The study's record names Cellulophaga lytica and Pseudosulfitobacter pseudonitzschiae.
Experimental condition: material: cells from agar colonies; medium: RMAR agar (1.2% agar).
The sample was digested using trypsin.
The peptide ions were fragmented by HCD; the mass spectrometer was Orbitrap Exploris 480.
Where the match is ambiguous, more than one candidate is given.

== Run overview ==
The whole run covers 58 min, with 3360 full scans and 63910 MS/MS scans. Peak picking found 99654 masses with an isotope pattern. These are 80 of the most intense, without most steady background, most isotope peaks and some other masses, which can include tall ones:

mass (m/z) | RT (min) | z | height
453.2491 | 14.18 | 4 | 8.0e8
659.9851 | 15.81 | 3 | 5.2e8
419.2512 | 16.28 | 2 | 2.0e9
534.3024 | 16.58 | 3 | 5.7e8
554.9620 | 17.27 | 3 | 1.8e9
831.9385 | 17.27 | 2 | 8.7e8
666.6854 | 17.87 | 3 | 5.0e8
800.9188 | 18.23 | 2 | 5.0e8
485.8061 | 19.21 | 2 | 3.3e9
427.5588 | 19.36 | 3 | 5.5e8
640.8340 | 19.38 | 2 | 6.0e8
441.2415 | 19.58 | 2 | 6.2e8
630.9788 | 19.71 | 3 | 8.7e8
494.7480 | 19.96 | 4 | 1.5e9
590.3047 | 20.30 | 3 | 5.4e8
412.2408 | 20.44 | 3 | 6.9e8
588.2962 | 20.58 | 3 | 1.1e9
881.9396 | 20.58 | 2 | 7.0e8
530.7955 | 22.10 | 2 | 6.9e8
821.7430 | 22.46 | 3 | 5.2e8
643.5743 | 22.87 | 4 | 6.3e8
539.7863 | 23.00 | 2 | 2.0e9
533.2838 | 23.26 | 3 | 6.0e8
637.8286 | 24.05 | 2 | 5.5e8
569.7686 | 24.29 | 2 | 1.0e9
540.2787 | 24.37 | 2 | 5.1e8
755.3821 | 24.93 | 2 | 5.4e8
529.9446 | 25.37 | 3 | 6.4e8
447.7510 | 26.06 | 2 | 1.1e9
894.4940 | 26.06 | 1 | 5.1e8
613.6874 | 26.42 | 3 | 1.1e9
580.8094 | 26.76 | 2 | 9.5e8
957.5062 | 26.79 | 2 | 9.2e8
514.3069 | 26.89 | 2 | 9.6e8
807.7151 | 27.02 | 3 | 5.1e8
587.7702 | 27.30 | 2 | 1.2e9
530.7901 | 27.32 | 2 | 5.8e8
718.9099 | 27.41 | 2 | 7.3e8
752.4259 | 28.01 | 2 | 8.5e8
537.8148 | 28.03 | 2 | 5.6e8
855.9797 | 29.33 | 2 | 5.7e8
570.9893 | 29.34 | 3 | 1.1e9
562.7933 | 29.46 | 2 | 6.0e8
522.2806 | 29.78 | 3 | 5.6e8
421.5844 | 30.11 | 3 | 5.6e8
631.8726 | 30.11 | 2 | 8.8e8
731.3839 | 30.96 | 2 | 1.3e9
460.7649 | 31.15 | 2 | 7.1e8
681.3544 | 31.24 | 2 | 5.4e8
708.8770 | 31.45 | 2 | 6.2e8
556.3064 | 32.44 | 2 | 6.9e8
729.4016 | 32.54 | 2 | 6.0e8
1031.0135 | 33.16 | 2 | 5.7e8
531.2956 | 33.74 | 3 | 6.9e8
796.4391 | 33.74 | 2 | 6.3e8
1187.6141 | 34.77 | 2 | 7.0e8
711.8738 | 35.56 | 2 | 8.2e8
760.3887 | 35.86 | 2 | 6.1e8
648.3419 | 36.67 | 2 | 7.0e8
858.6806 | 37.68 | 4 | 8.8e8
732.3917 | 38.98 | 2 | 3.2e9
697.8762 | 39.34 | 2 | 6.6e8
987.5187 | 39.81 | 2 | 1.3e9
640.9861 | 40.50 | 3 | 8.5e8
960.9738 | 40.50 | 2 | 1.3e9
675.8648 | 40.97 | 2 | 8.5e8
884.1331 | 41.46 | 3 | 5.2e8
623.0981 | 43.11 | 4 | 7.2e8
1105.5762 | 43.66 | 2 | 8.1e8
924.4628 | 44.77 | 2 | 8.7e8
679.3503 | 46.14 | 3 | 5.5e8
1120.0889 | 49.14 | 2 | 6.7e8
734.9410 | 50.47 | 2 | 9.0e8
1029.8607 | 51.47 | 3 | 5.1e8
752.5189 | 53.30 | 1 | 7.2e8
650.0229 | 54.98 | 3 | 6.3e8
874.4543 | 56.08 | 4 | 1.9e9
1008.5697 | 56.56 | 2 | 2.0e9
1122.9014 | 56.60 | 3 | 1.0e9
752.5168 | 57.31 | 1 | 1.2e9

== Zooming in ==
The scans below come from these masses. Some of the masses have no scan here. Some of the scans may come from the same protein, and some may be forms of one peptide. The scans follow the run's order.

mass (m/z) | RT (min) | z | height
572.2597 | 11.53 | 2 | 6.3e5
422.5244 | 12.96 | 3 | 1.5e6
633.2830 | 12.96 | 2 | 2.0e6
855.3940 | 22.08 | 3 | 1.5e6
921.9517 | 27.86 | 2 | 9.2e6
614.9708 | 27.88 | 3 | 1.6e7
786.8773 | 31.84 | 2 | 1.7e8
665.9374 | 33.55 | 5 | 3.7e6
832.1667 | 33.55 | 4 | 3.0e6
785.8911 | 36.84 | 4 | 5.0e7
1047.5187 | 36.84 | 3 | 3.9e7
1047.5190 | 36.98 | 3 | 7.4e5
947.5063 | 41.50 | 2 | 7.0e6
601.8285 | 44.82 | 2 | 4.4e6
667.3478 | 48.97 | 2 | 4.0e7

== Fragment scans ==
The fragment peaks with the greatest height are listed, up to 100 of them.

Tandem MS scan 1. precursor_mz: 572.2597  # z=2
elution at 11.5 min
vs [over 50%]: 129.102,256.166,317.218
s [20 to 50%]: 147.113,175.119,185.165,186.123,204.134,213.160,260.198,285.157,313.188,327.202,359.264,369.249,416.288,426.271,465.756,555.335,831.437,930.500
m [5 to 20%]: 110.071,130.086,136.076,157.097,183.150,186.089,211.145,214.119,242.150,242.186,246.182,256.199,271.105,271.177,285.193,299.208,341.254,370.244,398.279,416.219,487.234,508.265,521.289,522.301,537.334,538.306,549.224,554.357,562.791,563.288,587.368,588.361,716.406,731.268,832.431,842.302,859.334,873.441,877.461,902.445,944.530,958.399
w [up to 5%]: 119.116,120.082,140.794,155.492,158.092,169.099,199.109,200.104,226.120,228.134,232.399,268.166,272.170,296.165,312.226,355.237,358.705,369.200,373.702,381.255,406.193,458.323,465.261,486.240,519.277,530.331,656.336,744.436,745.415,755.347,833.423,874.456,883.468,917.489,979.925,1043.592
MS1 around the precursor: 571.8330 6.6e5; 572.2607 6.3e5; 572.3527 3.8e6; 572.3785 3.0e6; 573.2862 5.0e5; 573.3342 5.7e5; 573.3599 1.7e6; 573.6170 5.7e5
Ions assigned:
* 271.105 = y2
* 731.268 = y6
* 859.334 = y7
* 958.399 = y8
* 186.123 = b2
* 285.193 = b3
* 842.302 = y7-NH3
* 169.099 = b2-NH3
* 268.166 = b3-NH3
* 110.071 = immonium H
Assignment: GKVQDDVMHD [very low, 25%]
Source protein: Gliding motility-associated lipoprotein GldJ (Celly_2068, F0REB5), if the peptide is right

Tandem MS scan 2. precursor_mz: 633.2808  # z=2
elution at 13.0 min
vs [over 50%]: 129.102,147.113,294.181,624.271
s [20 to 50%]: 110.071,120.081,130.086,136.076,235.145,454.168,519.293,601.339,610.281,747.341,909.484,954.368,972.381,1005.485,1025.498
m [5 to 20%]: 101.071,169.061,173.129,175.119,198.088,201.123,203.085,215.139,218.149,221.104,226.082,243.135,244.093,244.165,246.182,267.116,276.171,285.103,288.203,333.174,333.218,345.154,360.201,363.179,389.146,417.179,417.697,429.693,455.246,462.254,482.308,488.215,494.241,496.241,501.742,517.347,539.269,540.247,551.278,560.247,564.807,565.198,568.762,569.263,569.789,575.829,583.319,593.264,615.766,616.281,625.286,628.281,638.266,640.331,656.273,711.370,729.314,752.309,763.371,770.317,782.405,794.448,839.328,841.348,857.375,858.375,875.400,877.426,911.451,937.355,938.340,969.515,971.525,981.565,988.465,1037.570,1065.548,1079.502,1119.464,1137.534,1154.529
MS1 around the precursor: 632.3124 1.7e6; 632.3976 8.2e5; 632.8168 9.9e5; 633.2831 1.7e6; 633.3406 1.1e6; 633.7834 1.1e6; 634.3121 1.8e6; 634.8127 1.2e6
Ions assigned:
* 147.113 = y1
* 294.181 = y2
* 496.241 = y4
* 610.281 = y5
* 747.341 = y6
* 875.400 = y7
* 1079.502 = y9
* 540.247 = y9^2
* 568.762 = y10^2
* 244.093 = b3
* 656.273 = b6
* 770.317 = b7
* 972.381 = b9
* 1119.464 = b10
* 129.102 = y1-H2O
* 130.086 = y1-NH3
* 276.171 = y2-H2O
* 593.264 = y5-NH3
* 858.375 = y7-NH3
* 429.693 = y7-NH3^2
* 560.247 = y10-NH3^2
* 169.061 = b2-H2O
* 226.082 = b3-H2O
* 638.266 = b6-H2O
* 752.309 = b7-H2O
* 954.368 = b9-H2O
* 628.281 = a6
* 624.271 = precursor-H2O^2
* 454.168 = internal HNSD
* 101.071 = immonium Q
* 110.071 = immonium H
* 120.081 = immonium F
* 569.263 = y10^2 isotope
Assignment: EGGFQHNSDFK [high, 99%]
Source protein: Gliding motility-associated lipoprotein GldJ (Celly_2068, F0REB5)

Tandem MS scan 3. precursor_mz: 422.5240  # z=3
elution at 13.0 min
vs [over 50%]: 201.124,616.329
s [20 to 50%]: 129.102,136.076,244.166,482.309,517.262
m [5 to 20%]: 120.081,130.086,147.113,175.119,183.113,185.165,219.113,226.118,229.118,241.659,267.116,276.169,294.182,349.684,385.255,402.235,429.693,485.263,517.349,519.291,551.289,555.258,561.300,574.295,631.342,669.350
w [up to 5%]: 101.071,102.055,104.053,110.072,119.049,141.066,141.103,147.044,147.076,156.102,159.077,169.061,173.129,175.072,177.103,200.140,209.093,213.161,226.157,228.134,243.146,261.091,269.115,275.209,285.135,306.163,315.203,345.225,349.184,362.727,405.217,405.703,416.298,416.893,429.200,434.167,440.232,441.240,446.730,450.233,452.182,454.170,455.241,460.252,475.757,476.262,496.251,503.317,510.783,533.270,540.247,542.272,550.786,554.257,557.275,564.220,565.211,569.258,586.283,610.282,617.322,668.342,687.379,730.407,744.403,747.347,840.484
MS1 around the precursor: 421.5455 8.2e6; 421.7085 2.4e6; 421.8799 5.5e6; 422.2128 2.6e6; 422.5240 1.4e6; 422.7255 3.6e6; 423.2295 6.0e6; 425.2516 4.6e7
The same neutral mass as scan 2, at another charge and at about the same time. Recurring here: scan 2's y1, y2, y5, y6 and y9^2.
Ions assigned:
* 147.113 = y1
* 294.182 = y2
* 610.282 = y5
* 747.347 = y6
* 540.247 = y9^2
* 129.102 = y1-H2O
* 130.086 = y1-NH3
* 276.169 = y2-H2O
* 429.200 = y7-H2O^2
* 429.693 = y7-NH3^2
* 169.061 = b2-H2O
* 102.055 = a1
* 159.077 = a2
* 101.071 = immonium Q
* 110.072 = immonium H
* 120.081 = immonium F
Assignment: EGGFQHNSDFK [fairly high, 90%]
Source protein: Gliding motility-associated lipoprotein GldJ (Celly_2068, F0REB5)
Likely interfering peptide: DIVDSAPK (2+), giving b2 229.118, y2 244.166, y3 315.203, y4 402.235, y5 517.262, y6 616.329

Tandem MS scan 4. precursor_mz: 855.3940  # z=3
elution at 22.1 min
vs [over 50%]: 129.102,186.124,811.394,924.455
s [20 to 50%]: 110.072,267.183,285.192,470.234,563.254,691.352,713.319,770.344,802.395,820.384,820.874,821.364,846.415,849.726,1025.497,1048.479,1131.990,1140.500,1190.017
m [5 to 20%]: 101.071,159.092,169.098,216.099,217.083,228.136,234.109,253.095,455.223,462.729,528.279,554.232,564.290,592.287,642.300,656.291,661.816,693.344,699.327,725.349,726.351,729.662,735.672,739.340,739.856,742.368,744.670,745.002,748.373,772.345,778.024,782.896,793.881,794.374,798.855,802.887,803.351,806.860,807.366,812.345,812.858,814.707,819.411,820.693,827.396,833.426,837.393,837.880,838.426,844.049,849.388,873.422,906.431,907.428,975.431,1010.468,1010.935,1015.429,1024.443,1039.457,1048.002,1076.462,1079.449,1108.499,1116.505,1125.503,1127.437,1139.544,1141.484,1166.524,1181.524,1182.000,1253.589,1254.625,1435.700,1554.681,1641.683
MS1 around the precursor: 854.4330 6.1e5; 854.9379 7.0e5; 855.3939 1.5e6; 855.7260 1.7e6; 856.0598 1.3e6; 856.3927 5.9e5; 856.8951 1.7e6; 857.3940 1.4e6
Ions assigned:
* 234.109 = y2
* 470.234 = y4
* 726.351 = y6
* 827.396 = y7
* 924.455 = y8
* 462.729 = y8^2
* 1025.497 = y9
* 1139.544 = y10
* 1253.589 = y11
* 1554.681 = y13
* 1076.462 = y18^2
* 1140.500 = y19^2
* 1190.017 = y20^2
* 186.124 = b2
* 285.192 = b3
* 528.279 = b5
* 742.368 = b7
* 873.422 = b8
* 1010.468 = b9
* 1125.503 = b10
* 563.254 = b10^2
* 656.291 = b11^2
* 713.319 = b12^2
* 770.344 = b13^2
* 820.874 = b14^2
* 1116.505 = b19^2
* 216.099 = y2-H2O
* 217.083 = y2-NH3
* 906.431 = y8-H2O
* 907.428 = y8-NH3
* 837.880 = y14-NH3^2
* 1131.990 = y19-NH3^2
* 1181.524 = y20-NH3^2
* 169.098 = b2-NH3
* 267.183 = b3-H2O
* 725.349 = b7-NH3
* 812.345 = b14-NH3^2
* 975.431 = b17-NH3^2
* 1039.457 = b18-NH3^2
* 849.388 = precursor-H2O^3
* 849.726 = precursor-NH3^3
* 228.136 = internal VQ
* 253.095 = internal HD
* 455.223 = internal PTQQ
* 592.287 = internal PTQQH
* 691.352 = internal PTQQHV
* 101.071 = immonium Q
* 110.072 = immonium H
* 159.092 = immonium W
Assignment: GKVQDDVMHDWNNTPTQQHVQS [high, 99%]
Source protein: Gliding motility-associated lipoprotein GldJ (Celly_2068, F0REB5)

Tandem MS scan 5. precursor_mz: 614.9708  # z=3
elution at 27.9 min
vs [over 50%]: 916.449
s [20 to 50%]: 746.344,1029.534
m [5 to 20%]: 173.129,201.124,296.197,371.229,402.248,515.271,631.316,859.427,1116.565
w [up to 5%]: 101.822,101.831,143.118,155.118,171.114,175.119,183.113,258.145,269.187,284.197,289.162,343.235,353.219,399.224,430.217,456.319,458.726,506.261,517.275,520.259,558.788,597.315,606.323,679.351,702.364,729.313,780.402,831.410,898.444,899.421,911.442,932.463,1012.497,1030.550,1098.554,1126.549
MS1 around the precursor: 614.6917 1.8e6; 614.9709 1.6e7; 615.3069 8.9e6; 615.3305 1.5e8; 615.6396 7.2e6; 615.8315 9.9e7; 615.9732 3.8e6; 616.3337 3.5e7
Ions assigned:
* 175.119 = y1
* 679.351 = y5
* 780.402 = y6
* 911.442 = y7
* 1012.497 = y8
* 702.364 = b6
* 831.410 = b7
* 932.463 = b8
Assignment: NRLGFNETMTNNYLR [fairly high, 90%]
Source protein: Gliding motility-associated lipoprotein GldJ (Celly_2068, F0REB5)

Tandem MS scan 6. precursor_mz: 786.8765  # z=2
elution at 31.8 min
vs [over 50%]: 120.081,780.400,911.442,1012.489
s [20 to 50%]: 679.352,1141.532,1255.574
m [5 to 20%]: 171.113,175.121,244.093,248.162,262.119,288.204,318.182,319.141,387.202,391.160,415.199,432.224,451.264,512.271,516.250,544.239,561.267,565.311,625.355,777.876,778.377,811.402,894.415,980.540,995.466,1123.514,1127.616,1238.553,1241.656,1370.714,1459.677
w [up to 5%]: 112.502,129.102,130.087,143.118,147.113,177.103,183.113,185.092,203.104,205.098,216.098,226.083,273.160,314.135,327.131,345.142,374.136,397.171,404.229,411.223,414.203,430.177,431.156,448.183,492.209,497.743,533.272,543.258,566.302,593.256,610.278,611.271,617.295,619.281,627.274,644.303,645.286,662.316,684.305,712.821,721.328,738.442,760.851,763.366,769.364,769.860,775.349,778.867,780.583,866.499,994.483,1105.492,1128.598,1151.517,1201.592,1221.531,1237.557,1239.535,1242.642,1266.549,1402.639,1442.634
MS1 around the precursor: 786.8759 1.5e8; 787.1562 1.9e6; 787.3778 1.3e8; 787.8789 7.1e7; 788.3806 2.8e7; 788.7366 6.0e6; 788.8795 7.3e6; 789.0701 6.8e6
Against scan 5, the neutral mass is about 270.15 Da lighter. The peaks in common include that scan's y1, y5, y6, y7 and y8. Moved by the same mass: scan 5's b7 to 561.267 (b5 here), b8 to 662.316 (b6 here).
Ions assigned:
* 175.121 = y1
* 288.204 = y2
* 451.264 = y3
* 565.311 = y4
* 679.352 = y5
* 780.400 = y6
* 911.442 = y7
* 1012.489 = y8
* 1141.532 = y9
* 1255.574 = y10
* 1402.639 = y11
* 1459.677 = y12
* 171.113 = b2
* 318.182 = b3
* 432.224 = b4
* 561.267 = b5
* 662.316 = b6
* 763.366 = y6-NH3
* 994.483 = y8-H2O
* 995.466 = y8-NH3
* 497.743 = y8-H2O^2
* 1123.514 = y9-H2O
* 1237.557 = y10-H2O
* 1238.553 = y10-NH3
* 619.281 = y10-H2O^2
* 1442.634 = y12-NH3
* 721.328 = y12-H2O^2
* 415.199 = b4-NH3
* 543.258 = b5-H2O
* 544.239 = b5-NH3
* 644.303 = b6-H2O
* 645.286 = b6-NH3
* 775.349 = b7-H2O
* 143.118 = a2
* 404.229 = a4
* 533.272 = a5
* 777.876 = precursor-H2O^2
* 177.103 = internal GF-CO
* 205.098 = internal GF
* 216.098 = internal TN
* 226.083 = internal NE-H2O
* 244.093 = internal NE
* 262.119 = internal FN
* 319.141 = internal GFN
* 327.131 = internal NET-H2O
* 345.142 = internal NET
* 391.160 = internal FNE
* 448.183 = internal GFNE
* 492.209 = internal FNET
* 120.081 = immonium F
* 778.377 = precursor-H2O^2 isotope
Assignment: LGFNETMTNNYLR [high, 99%]
Source protein: Gliding motility-associated lipoprotein GldJ (Celly_2068, F0REB5)

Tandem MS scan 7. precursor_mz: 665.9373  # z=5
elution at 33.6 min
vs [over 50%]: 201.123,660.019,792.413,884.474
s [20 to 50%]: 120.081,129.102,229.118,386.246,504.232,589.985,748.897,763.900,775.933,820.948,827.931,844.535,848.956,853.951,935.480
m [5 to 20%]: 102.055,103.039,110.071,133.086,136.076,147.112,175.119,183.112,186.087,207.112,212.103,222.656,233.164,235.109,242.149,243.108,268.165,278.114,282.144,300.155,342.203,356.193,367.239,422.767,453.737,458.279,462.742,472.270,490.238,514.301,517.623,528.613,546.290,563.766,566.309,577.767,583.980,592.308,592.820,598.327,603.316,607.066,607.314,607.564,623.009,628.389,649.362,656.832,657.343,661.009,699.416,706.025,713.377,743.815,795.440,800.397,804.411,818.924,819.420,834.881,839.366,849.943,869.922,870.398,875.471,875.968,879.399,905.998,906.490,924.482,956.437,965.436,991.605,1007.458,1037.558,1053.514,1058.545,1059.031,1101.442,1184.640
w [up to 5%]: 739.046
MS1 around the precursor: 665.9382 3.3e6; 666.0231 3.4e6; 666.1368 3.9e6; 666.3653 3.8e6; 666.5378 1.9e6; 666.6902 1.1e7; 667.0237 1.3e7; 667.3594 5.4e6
Ions assigned:
* 147.112 = y1
* 795.440 = y8
* 924.482 = y9
* 462.742 = y9^2
* 1037.558 = y10
* 1184.640 = y11
* 592.820 = y11^2
* 775.933 = y15^2
* 517.623 = y15^3
* 965.436 = b18^2
* 129.102 = y1-H2O
* 453.737 = y9-H2O^2
* 1101.442 = b10-H2O
* 743.815 = b13-H2O^2
* 879.399 = b16-H2O^2
* 956.437 = b18-H2O^2
* 102.055 = a1
* 110.071 = immonium H
* 120.081 = immonium F
Assignment: EGGFQHNSDFKEQVTAPGLVFIEGGTFTKGK [low, 60%]
Source protein: Gliding motility-associated lipoprotein GldJ (Celly_2068, F0REB5), if the peptide is right

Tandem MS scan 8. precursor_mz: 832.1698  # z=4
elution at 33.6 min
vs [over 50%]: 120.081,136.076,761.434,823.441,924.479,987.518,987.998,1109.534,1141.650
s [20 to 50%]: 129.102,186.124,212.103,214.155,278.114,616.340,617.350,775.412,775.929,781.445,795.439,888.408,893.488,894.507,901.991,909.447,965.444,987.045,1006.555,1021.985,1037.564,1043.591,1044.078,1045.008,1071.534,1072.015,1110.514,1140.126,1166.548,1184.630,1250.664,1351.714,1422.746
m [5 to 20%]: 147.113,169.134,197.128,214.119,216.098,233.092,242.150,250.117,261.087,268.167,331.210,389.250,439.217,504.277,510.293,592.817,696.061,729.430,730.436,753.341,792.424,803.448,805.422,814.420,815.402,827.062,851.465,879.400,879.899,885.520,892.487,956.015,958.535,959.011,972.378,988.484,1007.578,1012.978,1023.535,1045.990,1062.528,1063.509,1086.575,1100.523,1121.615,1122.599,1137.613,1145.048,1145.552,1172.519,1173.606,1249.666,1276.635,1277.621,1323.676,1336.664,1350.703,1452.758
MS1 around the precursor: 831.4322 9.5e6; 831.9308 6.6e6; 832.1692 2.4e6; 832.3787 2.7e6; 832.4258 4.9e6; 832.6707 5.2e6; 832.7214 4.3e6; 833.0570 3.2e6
Ions assigned:
* 147.113 = y1
* 795.439 = y8
* 924.479 = y9
* 1037.564 = y10
* 1184.630 = y11
* 592.817 = y11^2
* 775.929 = y15^2
* 972.378 = b9
* 888.408 = b16^2
* 965.444 = b18^2
* 1021.985 = b19^2
* 1071.534 = b20^2
* 1145.048 = b21^2
* 129.102 = y1-H2O
* 186.124 = y2-H2O
* 879.400 = b16-H2O^2
* 879.899 = b16-NH3^2
* 1012.978 = b19-H2O^2
* 1062.528 = b20-H2O^2
* 216.098 = a3
* 120.081 = immonium F
* 1145.552 = b21^2 isotope
Assignment: EGGFQHNSDFKEQVTAPGLVFIEGGTFTKGK [fairly high, 90%]
Source protein: Gliding motility-associated lipoprotein GldJ (Celly_2068, F0REB5)
Likely interfering peptide: NPTTQDLYIGLDVGR (2+), giving b2 212.103, y3 331.210, y6 616.340, y7 729.430, y8 892.487

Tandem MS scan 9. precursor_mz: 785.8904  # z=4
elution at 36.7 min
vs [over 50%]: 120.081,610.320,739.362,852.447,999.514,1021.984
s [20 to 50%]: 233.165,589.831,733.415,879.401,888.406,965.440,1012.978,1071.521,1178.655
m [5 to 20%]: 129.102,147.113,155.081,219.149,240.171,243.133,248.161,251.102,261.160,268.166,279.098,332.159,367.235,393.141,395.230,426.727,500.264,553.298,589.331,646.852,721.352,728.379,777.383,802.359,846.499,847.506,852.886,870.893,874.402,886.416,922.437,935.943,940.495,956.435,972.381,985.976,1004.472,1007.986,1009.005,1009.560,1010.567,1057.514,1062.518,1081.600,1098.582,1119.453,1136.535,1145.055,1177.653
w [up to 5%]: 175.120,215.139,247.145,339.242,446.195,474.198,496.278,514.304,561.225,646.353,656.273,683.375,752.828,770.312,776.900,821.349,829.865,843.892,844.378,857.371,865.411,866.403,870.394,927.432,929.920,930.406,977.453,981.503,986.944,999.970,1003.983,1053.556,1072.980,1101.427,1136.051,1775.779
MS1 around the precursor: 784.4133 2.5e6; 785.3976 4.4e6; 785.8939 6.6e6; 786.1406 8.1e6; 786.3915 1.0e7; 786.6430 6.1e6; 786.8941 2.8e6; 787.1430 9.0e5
Relative to scan 8, the neutral mass is about 185.12 Da lighter. The peaks in common include scan 8's b9, b16^2, b18^2, b19^2, b20^2, b21^2 and y1. Moved by the same mass, divided by the ion's charge: that scan's y8 to 610.320 (y6 here), y9 to 739.362 (y7 here), y10 to 852.447 (y8 here), y11 to 999.514 (y9 here), y11^2 to 500.264 (y9^2 here).
Ions assigned:
* 147.113 = y1
* 248.161 = y2
* 395.230 = y3
* 496.278 = y4
* 553.298 = y5
* 610.320 = y6
* 739.362 = y7
* 852.447 = y8
* 426.727 = y8^2
* 999.514 = y9
* 500.264 = y9^2
* 1098.582 = y10
* 683.375 = y13^2
* 656.273 = b6
* 972.381 = b9
* 1119.453 = b10
* 752.828 = b13^2
* 802.359 = b14^2
* 852.886 = b15^2
* 888.406 = b16^2
* 965.440 = b18^2
* 1021.984 = b19^2
* 1071.521 = b20^2
* 1145.055 = b21^2
* 129.102 = y1-H2O
* 721.352 = y7-H2O
* 981.503 = y9-H2O
* 844.378 = b15-NH3^2
* 879.401 = b16-H2O^2
* 956.435 = b18-H2O^2
* 1012.978 = b19-H2O^2
* 1062.518 = b20-H2O^2
* 1136.051 = b21-H2O^2
* 1136.535 = b21-NH3^2
* 155.081 = internal PG
* 215.139 = internal IE-CO
* 219.149 = internal VF-CO
* 233.165 = internal FI-CO
* 243.133 = internal IE
* 247.145 = internal VF
* 261.160 = internal FI
* 268.166 = internal PGL
* 367.235 = internal PGLV
* 514.304 = internal PGLVF
* 120.081 = immonium F
Assignment: EGGFQHNSDFKEQVTAPGLVFIEGGTFTK [high, 99%]
Source protein: Gliding motility-associated lipoprotein GldJ (Celly_2068, F0REB5)
Likely interfering peptide: DYNPAYLPFKWR (2+), giving y1 175.120, b2 279.098, b3 393.141, y5 733.415, y6 846.499, y7 1009.560, y9 1177.653

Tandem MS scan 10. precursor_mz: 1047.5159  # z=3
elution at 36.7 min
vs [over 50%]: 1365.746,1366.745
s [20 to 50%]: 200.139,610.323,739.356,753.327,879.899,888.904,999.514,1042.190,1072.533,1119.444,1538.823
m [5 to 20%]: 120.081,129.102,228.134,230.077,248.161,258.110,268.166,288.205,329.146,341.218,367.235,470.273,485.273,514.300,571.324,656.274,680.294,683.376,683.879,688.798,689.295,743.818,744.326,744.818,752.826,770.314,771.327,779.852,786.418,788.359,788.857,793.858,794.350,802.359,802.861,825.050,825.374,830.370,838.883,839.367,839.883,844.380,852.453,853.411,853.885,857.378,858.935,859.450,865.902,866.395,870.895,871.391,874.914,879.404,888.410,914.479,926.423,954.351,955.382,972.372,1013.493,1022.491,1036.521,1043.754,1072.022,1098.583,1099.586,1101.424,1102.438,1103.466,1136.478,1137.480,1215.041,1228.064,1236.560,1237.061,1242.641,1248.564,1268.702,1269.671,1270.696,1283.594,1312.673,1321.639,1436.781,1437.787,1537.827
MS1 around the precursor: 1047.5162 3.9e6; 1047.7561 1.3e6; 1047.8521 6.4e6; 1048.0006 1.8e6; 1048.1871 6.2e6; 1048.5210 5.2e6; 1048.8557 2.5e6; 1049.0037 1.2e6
Same neutral mass as scan 9, in a different charge state and at about the same time. The peaks in common include that scan's b16^2, y2, y6, y7, y8, y9, y10 and y13^2.
Ions assigned:
* 248.161 = y2
* 610.323 = y6
* 739.356 = y7
* 852.453 = y8
* 999.514 = y9
* 1098.583 = y10
* 1268.702 = y12
* 1365.746 = y13
* 683.376 = y13^2
* 1436.781 = y14
* 1537.827 = y15
* 656.274 = b6
* 770.314 = b7
* 972.372 = b9
* 1119.444 = b10
* 688.798 = b12^2
* 752.826 = b13^2
* 802.359 = b14^2
* 888.410 = b16^2
* 129.102 = y1-H2O
* 954.351 = b9-H2O
* 1101.424 = b10-H2O
* 1102.438 = b10-NH3
* 680.294 = b12-NH3^2
* 743.818 = b13-H2O^2
* 744.326 = b13-NH3^2
* 793.858 = b14-NH3^2
* 844.380 = b15-NH3^2
* 879.404 = b16-H2O^2
* 879.899 = b16-NH3^2
* 268.166 = internal PGL
* 367.235 = internal PGLV
* 485.273 = internal KEQV
* 514.300 = internal PGLVF
* 120.081 = immonium F
* 683.879 = y13^2 isotope
* 689.295 = b12^2 isotope
* 802.861 = b14^2 isotope
* 1099.586 = y10 isotope
* 1366.745 = y13 isotope
* 1437.787 = y14 isotope
* 1538.823 = y15 isotope
Assignment: EGGFQHNSDFKEQVTAPGLVFIEGGTFTK [high, 99%]
Source protein: Gliding motility-associated lipoprotein GldJ (Celly_2068, F0REB5)

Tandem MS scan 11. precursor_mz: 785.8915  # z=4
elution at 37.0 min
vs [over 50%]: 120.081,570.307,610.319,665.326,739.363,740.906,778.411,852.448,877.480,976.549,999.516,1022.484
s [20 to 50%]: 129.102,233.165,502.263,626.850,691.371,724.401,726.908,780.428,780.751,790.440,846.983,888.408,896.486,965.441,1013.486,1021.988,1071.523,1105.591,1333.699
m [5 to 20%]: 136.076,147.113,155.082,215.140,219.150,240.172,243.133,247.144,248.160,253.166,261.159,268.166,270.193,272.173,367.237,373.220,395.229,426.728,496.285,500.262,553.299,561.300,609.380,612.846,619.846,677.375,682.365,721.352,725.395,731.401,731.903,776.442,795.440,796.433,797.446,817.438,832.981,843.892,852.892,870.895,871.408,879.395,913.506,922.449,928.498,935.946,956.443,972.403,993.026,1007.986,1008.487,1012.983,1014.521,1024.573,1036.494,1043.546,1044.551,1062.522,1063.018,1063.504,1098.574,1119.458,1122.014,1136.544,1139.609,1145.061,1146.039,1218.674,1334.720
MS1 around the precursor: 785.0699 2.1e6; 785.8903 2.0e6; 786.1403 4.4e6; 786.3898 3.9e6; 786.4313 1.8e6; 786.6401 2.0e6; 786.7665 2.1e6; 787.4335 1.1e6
Same precursor as scan 9 and at about the same time. Shared peaks include that scan's y5, y6, y7, y8, y8^2, y9, y9^2 and y10.
Ions assigned:
* 147.113 = y1
* 248.160 = y2
* 395.229 = y3
* 496.285 = y4
* 553.299 = y5
* 610.319 = y6
* 739.363 = y7
* 852.448 = y8
* 426.728 = y8^2
* 999.516 = y9
* 500.262 = y9^2
* 1098.574 = y10
* 1119.458 = b10
* 852.892 = b15^2
* 888.408 = b16^2
* 965.441 = b18^2
* 1021.988 = b19^2
* 1071.523 = b20^2
* 1145.061 = b21^2
* 129.102 = y1-H2O
* 721.352 = y7-H2O
* 843.892 = b15-H2O^2
* 879.395 = b16-H2O^2
* 956.443 = b18-H2O^2
* 1012.983 = b19-H2O^2
* 1062.522 = b20-H2O^2
* 1063.018 = b20-NH3^2
* 1136.544 = b21-NH3^2
* 268.166 = internal PGL
* 367.237 = internal PGLV
* 120.081 = immonium F
* 1013.486 = b19-H2O^2 isotope
* 1022.484 = b19^2 isotope
Assignment: EGGFQHNSDFKEQVTAPGLVFIEGGTFTK [high, 99%]
Source protein: Gliding motility-associated lipoprotein GldJ (Celly_2068, F0REB5)
Likely interfering peptide: LRPEIDATKDLEVVLYETPR (3+), giving b2 270.193, y2 272.173, y3 373.220, y4 502.263, y5 665.326, b6 724.401, y6 778.411, b7 795.440, y7 877.480, b8 896.486, y8 976.549, y9 1105.591, b10 1139.609, y10 1218.674, y11 1333.699

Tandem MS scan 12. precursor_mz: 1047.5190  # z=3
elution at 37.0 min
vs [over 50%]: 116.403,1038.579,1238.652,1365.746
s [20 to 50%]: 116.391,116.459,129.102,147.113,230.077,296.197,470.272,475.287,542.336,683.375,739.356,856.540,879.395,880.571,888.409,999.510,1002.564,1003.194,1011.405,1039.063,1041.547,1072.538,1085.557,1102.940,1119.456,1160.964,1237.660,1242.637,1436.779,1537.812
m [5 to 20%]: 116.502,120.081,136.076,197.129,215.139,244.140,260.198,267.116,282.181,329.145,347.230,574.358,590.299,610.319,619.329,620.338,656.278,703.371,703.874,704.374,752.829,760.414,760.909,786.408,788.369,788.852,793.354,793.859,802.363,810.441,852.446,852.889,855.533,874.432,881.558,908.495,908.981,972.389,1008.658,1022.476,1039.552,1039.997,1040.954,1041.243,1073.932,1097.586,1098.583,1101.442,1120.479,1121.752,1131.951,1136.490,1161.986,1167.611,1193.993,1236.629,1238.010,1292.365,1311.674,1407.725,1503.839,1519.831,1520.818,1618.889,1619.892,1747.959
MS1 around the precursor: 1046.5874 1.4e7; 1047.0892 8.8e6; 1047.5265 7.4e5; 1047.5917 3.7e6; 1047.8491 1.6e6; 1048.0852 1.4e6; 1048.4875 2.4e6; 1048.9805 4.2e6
The same neutral mass as scan 11, at another charge and at about the same time. Recurring here: that scan's b15^2, b16^2, y1, y6, y7, y8, y9 and y10.
Ions assigned:
* 147.113 = y1
* 610.319 = y6
* 739.356 = y7
* 852.446 = y8
* 999.510 = y9
* 1098.583 = y10
* 1365.746 = y13
* 683.375 = y13^2
* 1436.779 = y14
* 1537.812 = y15
* 1311.674 = y24^2
* 656.278 = b6
* 972.389 = b9
* 1119.456 = b10
* 752.829 = b13^2
* 802.363 = b14^2
* 852.889 = b15^2
* 888.409 = b16^2
* 129.102 = y1-H2O
* 1519.831 = y15-H2O
* 1520.818 = y15-NH3
* 760.414 = y15-H2O^2
* 760.909 = y15-NH3^2
* 1618.889 = y16-H2O
* 1619.892 = y16-NH3
* 810.441 = y16-NH3^2
* 1101.442 = b10-H2O
* 793.354 = b14-H2O^2
* 793.859 = b14-NH3^2
* 879.395 = b16-H2O^2
* 120.081 = immonium F
Assignment: EGGFQHNSDFKEQVTAPGLVFIEGGTFTK [high, 99%]
Source protein: Gliding motility-associated lipoprotein GldJ (Celly_2068, F0REB5)
Likely interfering peptide: SRPYLFSNSLAPAIVGASIK (2+), giving b2 244.140, y2 260.198, y3 347.230, y5 475.287, y6 574.358, y9 855.533

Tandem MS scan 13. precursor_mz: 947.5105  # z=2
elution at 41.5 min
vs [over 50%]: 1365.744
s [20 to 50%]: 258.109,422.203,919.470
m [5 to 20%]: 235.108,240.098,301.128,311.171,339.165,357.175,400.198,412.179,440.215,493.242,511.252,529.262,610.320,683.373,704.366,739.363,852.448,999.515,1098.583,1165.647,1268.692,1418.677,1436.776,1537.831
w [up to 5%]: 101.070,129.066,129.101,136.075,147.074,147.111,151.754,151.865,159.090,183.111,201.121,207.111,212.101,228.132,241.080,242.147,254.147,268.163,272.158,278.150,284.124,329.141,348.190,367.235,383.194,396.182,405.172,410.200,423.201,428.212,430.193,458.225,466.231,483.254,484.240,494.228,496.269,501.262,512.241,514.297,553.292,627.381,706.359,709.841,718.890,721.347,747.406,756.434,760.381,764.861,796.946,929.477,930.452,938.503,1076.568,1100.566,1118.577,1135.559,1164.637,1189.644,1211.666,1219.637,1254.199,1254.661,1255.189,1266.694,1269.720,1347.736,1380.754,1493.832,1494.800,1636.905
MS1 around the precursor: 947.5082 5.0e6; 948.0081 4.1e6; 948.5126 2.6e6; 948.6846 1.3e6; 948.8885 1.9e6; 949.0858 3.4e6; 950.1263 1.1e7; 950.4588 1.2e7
Against scan 10, this peptide measures about 1246.52 Da lighter. Shared peaks include scan 10's y8, y9, y10, y12, y13, y13^2, y14 and y15.
Ions assigned:
* 147.111 = y1
* 496.269 = y4
* 553.292 = y5
* 610.320 = y6
* 739.363 = y7
* 852.448 = y8
* 999.515 = y9
* 1098.583 = y10
* 1211.666 = y11
* 1268.692 = y12
* 1365.744 = y13
* 683.373 = y13^2
* 1436.776 = y14
* 718.890 = y14^2
* 1537.831 = y15
* 1636.905 = y16
* 258.109 = b2
* 357.175 = b3
* 458.225 = b4
* 529.262 = b5
* 129.101 = y1-H2O
* 721.347 = y7-H2O
* 1347.736 = y13-H2O
* 240.098 = b2-H2O
* 241.080 = b2-NH3
* 339.165 = b3-H2O
* 440.215 = b4-H2O
* 511.252 = b5-H2O
* 512.241 = b5-NH3
* 938.503 = precursor-H2O^2
* 183.111 = internal VT-H2O
* 201.121 = internal VT
* 268.163 = internal PGL
* 272.158 = internal VTA
* 367.235 = internal PGLV
* 101.070 = immonium Q
Assignment: EQVTAPGLVFIEGGTFTK [fairly high, 90%]
Source protein: Gliding motility-associated lipoprotein GldJ (Celly_2068, F0REB5)

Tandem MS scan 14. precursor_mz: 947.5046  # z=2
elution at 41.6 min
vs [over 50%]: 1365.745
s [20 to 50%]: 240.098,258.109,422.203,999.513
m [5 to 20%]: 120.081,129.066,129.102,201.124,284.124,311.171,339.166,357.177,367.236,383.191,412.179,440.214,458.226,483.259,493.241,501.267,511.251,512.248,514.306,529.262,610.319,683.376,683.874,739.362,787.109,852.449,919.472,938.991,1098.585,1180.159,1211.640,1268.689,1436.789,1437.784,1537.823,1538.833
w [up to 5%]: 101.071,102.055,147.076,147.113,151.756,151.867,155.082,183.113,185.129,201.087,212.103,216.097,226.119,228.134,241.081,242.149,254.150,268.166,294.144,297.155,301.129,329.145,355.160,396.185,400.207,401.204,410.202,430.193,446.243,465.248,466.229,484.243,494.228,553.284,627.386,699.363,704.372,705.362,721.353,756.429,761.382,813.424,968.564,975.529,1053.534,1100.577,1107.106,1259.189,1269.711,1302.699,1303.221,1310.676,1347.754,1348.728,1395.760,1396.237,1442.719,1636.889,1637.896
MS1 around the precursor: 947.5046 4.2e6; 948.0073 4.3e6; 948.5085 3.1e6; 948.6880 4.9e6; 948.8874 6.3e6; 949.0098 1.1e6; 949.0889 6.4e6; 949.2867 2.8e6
The same precursor as scan 13 and at about the same time. Shared peaks include that scan's y9, y10, y12, y13, y13^2, y14, y15 and y16.
Ions assigned:
* 147.113 = y1
* 610.319 = y6
* 739.362 = y7
* 852.449 = y8
* 999.513 = y9
* 1098.585 = y10
* 1268.689 = y12
* 1365.745 = y13
* 683.376 = y13^2
* 1436.789 = y14
* 1537.823 = y15
* 1636.889 = y16
* 258.109 = b2
* 357.177 = b3
* 458.226 = b4
* 529.262 = b5
* 129.102 = y1-H2O
* 721.353 = y7-H2O
* 1348.728 = y13-NH3
* 240.098 = b2-H2O
* 241.081 = b2-NH3
* 339.166 = b3-H2O
* 440.214 = b4-H2O
* 511.251 = b5-H2O
* 102.055 = a1
* 501.267 = a5
* 938.991 = precursor-NH3^2
* 155.082 = internal PG
* 183.113 = internal VT-H2O
* 201.124 = internal VT
* 216.097 = internal GGT
* 226.119 = internal APG
* 228.134 = internal QV
* 268.166 = internal PGL
* 367.236 = internal PGLV
* 514.306 = internal PGLVF
* 627.386 = internal PGLVFI
* 101.071 = immonium Q
* 120.081 = immonium F
* 683.874 = y13^2 isotope
* 1437.784 = y14 isotope
* 1538.833 = y15 isotope
* 1637.896 = y16 isotope
Assignment: EQVTAPGLVFIEGGTFTK [high, 99%]
Source protein: Gliding motility-associated lipoprotein GldJ (Celly_2068, F0REB5)

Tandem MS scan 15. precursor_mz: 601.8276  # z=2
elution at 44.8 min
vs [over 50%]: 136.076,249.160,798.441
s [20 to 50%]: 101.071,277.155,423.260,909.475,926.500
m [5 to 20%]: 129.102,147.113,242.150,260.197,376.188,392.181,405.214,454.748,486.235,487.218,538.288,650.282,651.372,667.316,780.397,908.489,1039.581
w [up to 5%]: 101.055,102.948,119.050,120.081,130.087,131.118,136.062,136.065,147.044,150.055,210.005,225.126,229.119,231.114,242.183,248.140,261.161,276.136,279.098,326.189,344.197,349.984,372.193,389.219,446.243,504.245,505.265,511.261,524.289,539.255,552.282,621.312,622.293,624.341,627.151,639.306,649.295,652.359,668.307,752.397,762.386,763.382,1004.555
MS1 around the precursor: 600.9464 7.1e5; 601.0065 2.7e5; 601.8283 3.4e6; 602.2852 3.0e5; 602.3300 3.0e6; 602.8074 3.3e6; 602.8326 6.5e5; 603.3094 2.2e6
Ions assigned:
* 147.113 = y1
* 260.197 = y2
* 423.260 = y3
* 538.288 = y4
* 651.372 = y5
* 326.189 = y5^2
* 798.441 = y6
* 926.500 = y7
* 1039.581 = y8
* 277.155 = b2
* 405.214 = b3
* 552.282 = b4
* 780.397 = b6
* 129.102 = y1-H2O
* 130.087 = y1-NH3
* 908.489 = y7-H2O
* 909.475 = y7-NH3
* 454.748 = y7-H2O^2
* 762.386 = b6-H2O
* 249.160 = a2
* 524.289 = a4
* 752.397 = a6
* 229.119 = internal LD
* 242.150 = internal LQ
* 248.140 = internal QF-CO
* 261.161 = internal FL
* 276.136 = internal QF
* 279.098 = internal DY
* 376.188 = internal FLD
* 389.219 = internal LQF
* 392.181 = internal LDY
* 504.245 = internal QFLD
* 505.265 = internal LDYL
* 101.071 = immonium Q
* 120.081 = immonium F
* 136.076 = immonium Y
Assignment: YLQFLDYLK [high, 99%]
Source protein: Gliding motility-associated lipoprotein GldJ (Celly_2068, F0REB5)

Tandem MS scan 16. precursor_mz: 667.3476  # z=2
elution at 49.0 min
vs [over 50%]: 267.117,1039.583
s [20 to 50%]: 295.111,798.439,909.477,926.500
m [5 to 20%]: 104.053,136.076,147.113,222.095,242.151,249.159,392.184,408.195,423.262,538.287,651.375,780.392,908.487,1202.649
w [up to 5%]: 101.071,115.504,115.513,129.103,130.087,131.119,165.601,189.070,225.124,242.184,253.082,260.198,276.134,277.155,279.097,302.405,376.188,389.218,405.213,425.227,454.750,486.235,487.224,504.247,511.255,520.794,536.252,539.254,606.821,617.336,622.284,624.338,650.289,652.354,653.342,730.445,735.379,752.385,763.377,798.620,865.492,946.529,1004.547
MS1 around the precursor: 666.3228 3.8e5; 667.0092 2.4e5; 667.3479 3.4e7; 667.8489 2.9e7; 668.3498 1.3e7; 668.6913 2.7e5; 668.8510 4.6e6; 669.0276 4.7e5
Against scan 15, the neutral mass is about 131.04 Da heavier. The peaks in common include that scan's y1, y2, y3, y4, y5, y6, y7 and y8. Moved by the same mass: scan 15's b2 to 408.195 (b3 here), b3 to 536.252 (b4 here).
Ions assigned:
* 147.113 = y1
* 260.198 = y2
* 423.262 = y3
* 538.287 = y4
* 651.375 = y5
* 798.439 = y6
* 926.500 = y7
* 1039.583 = y8
* 1202.649 = y9
* 295.111 = b2
* 408.195 = b3
* 536.252 = b4
* 129.103 = y1-H2O
* 130.087 = y1-NH3
* 908.487 = y7-H2O
* 909.477 = y7-NH3
* 454.750 = y7-H2O^2
* 267.117 = a2
* 242.151 = internal LQ
* 249.159 = internal YL-CO
* 276.134 = internal QF
* 277.155 = internal YL
* 279.097 = internal DY
* 376.188 = internal FLD
* 389.218 = internal LQF
* 392.184 = internal LDY
* 405.213 = internal YLQ
* 504.247 = internal QFLD
* 539.254 = internal FLDY
* 101.071 = immonium Q
* 104.053 = immonium M
* 136.076 = immonium Y
Assignment: MYLQFLDYLK [high, 99%]
Source protein: Gliding motility-associated lipoprotein GldJ (Celly_2068, F0REB5)

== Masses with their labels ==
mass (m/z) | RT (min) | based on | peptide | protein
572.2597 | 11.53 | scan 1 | GKVQDDVMHD (only a guess) | Gliding motility-associated lipoprotein GldJ (F0REB5), if the peptide is right
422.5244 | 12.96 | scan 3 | EGGFQHNSDFK | Gliding motility-associated lipoprotein GldJ (F0REB5)
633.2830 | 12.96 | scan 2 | EGGFQHNSDFK | Gliding motility-associated lipoprotein GldJ (F0REB5)
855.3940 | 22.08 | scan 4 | GKVQDDVMHDWNNTPTQQHVQS | Gliding motility-associated lipoprotein GldJ (F0REB5)
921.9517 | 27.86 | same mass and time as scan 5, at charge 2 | NRLGFNETMTNNYLR | Gliding motility-associated lipoprotein GldJ (F0REB5)
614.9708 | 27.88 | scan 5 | NRLGFNETMTNNYLR | Gliding motility-associated lipoprotein GldJ (F0REB5)
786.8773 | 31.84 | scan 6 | LGFNETMTNNYLR | Gliding motility-associated lipoprotein GldJ (F0REB5)
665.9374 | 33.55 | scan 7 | EGGFQHNSDFKEQVTAPGLVFIEGGTFTKGK (uncertain) | Gliding motility-associated lipoprotein GldJ (F0REB5), if the peptide is right
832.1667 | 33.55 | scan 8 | EGGFQHNSDFKEQVTAPGLVFIEGGTFTKGK | Gliding motility-associated lipoprotein GldJ (F0REB5)
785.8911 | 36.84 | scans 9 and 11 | EGGFQHNSDFKEQVTAPGLVFIEGGTFTK | Gliding motility-associated lipoprotein GldJ (F0REB5)
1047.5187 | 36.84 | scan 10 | EGGFQHNSDFKEQVTAPGLVFIEGGTFTK | Gliding motility-associated lipoprotein GldJ (F0REB5)
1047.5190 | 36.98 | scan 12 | EGGFQHNSDFKEQVTAPGLVFIEGGTFTK | Gliding motility-associated lipoprotein GldJ (F0REB5)
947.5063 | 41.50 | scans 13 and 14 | EQVTAPGLVFIEGGTFTK | Gliding motility-associated lipoprotein GldJ (F0REB5)
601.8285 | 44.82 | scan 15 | YLQFLDYLK | Gliding motility-associated lipoprotein GldJ (F0REB5)
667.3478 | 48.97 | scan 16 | MYLQFLDYLK | Gliding motility-associated lipoprotein GldJ (F0REB5)

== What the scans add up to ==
- Scans 2, 3, 4, 5, 6, 8, 9, 10, 11, 12, 13, 14, 15 and 16: 9 peptides of Gliding motility-associated lipoprotein GldJ (Celly_2068, F0REB5). These scans cover residues 43-93, 105-114 and 140-154 of its 555 residues. Scans 1 and 7 may belong here too.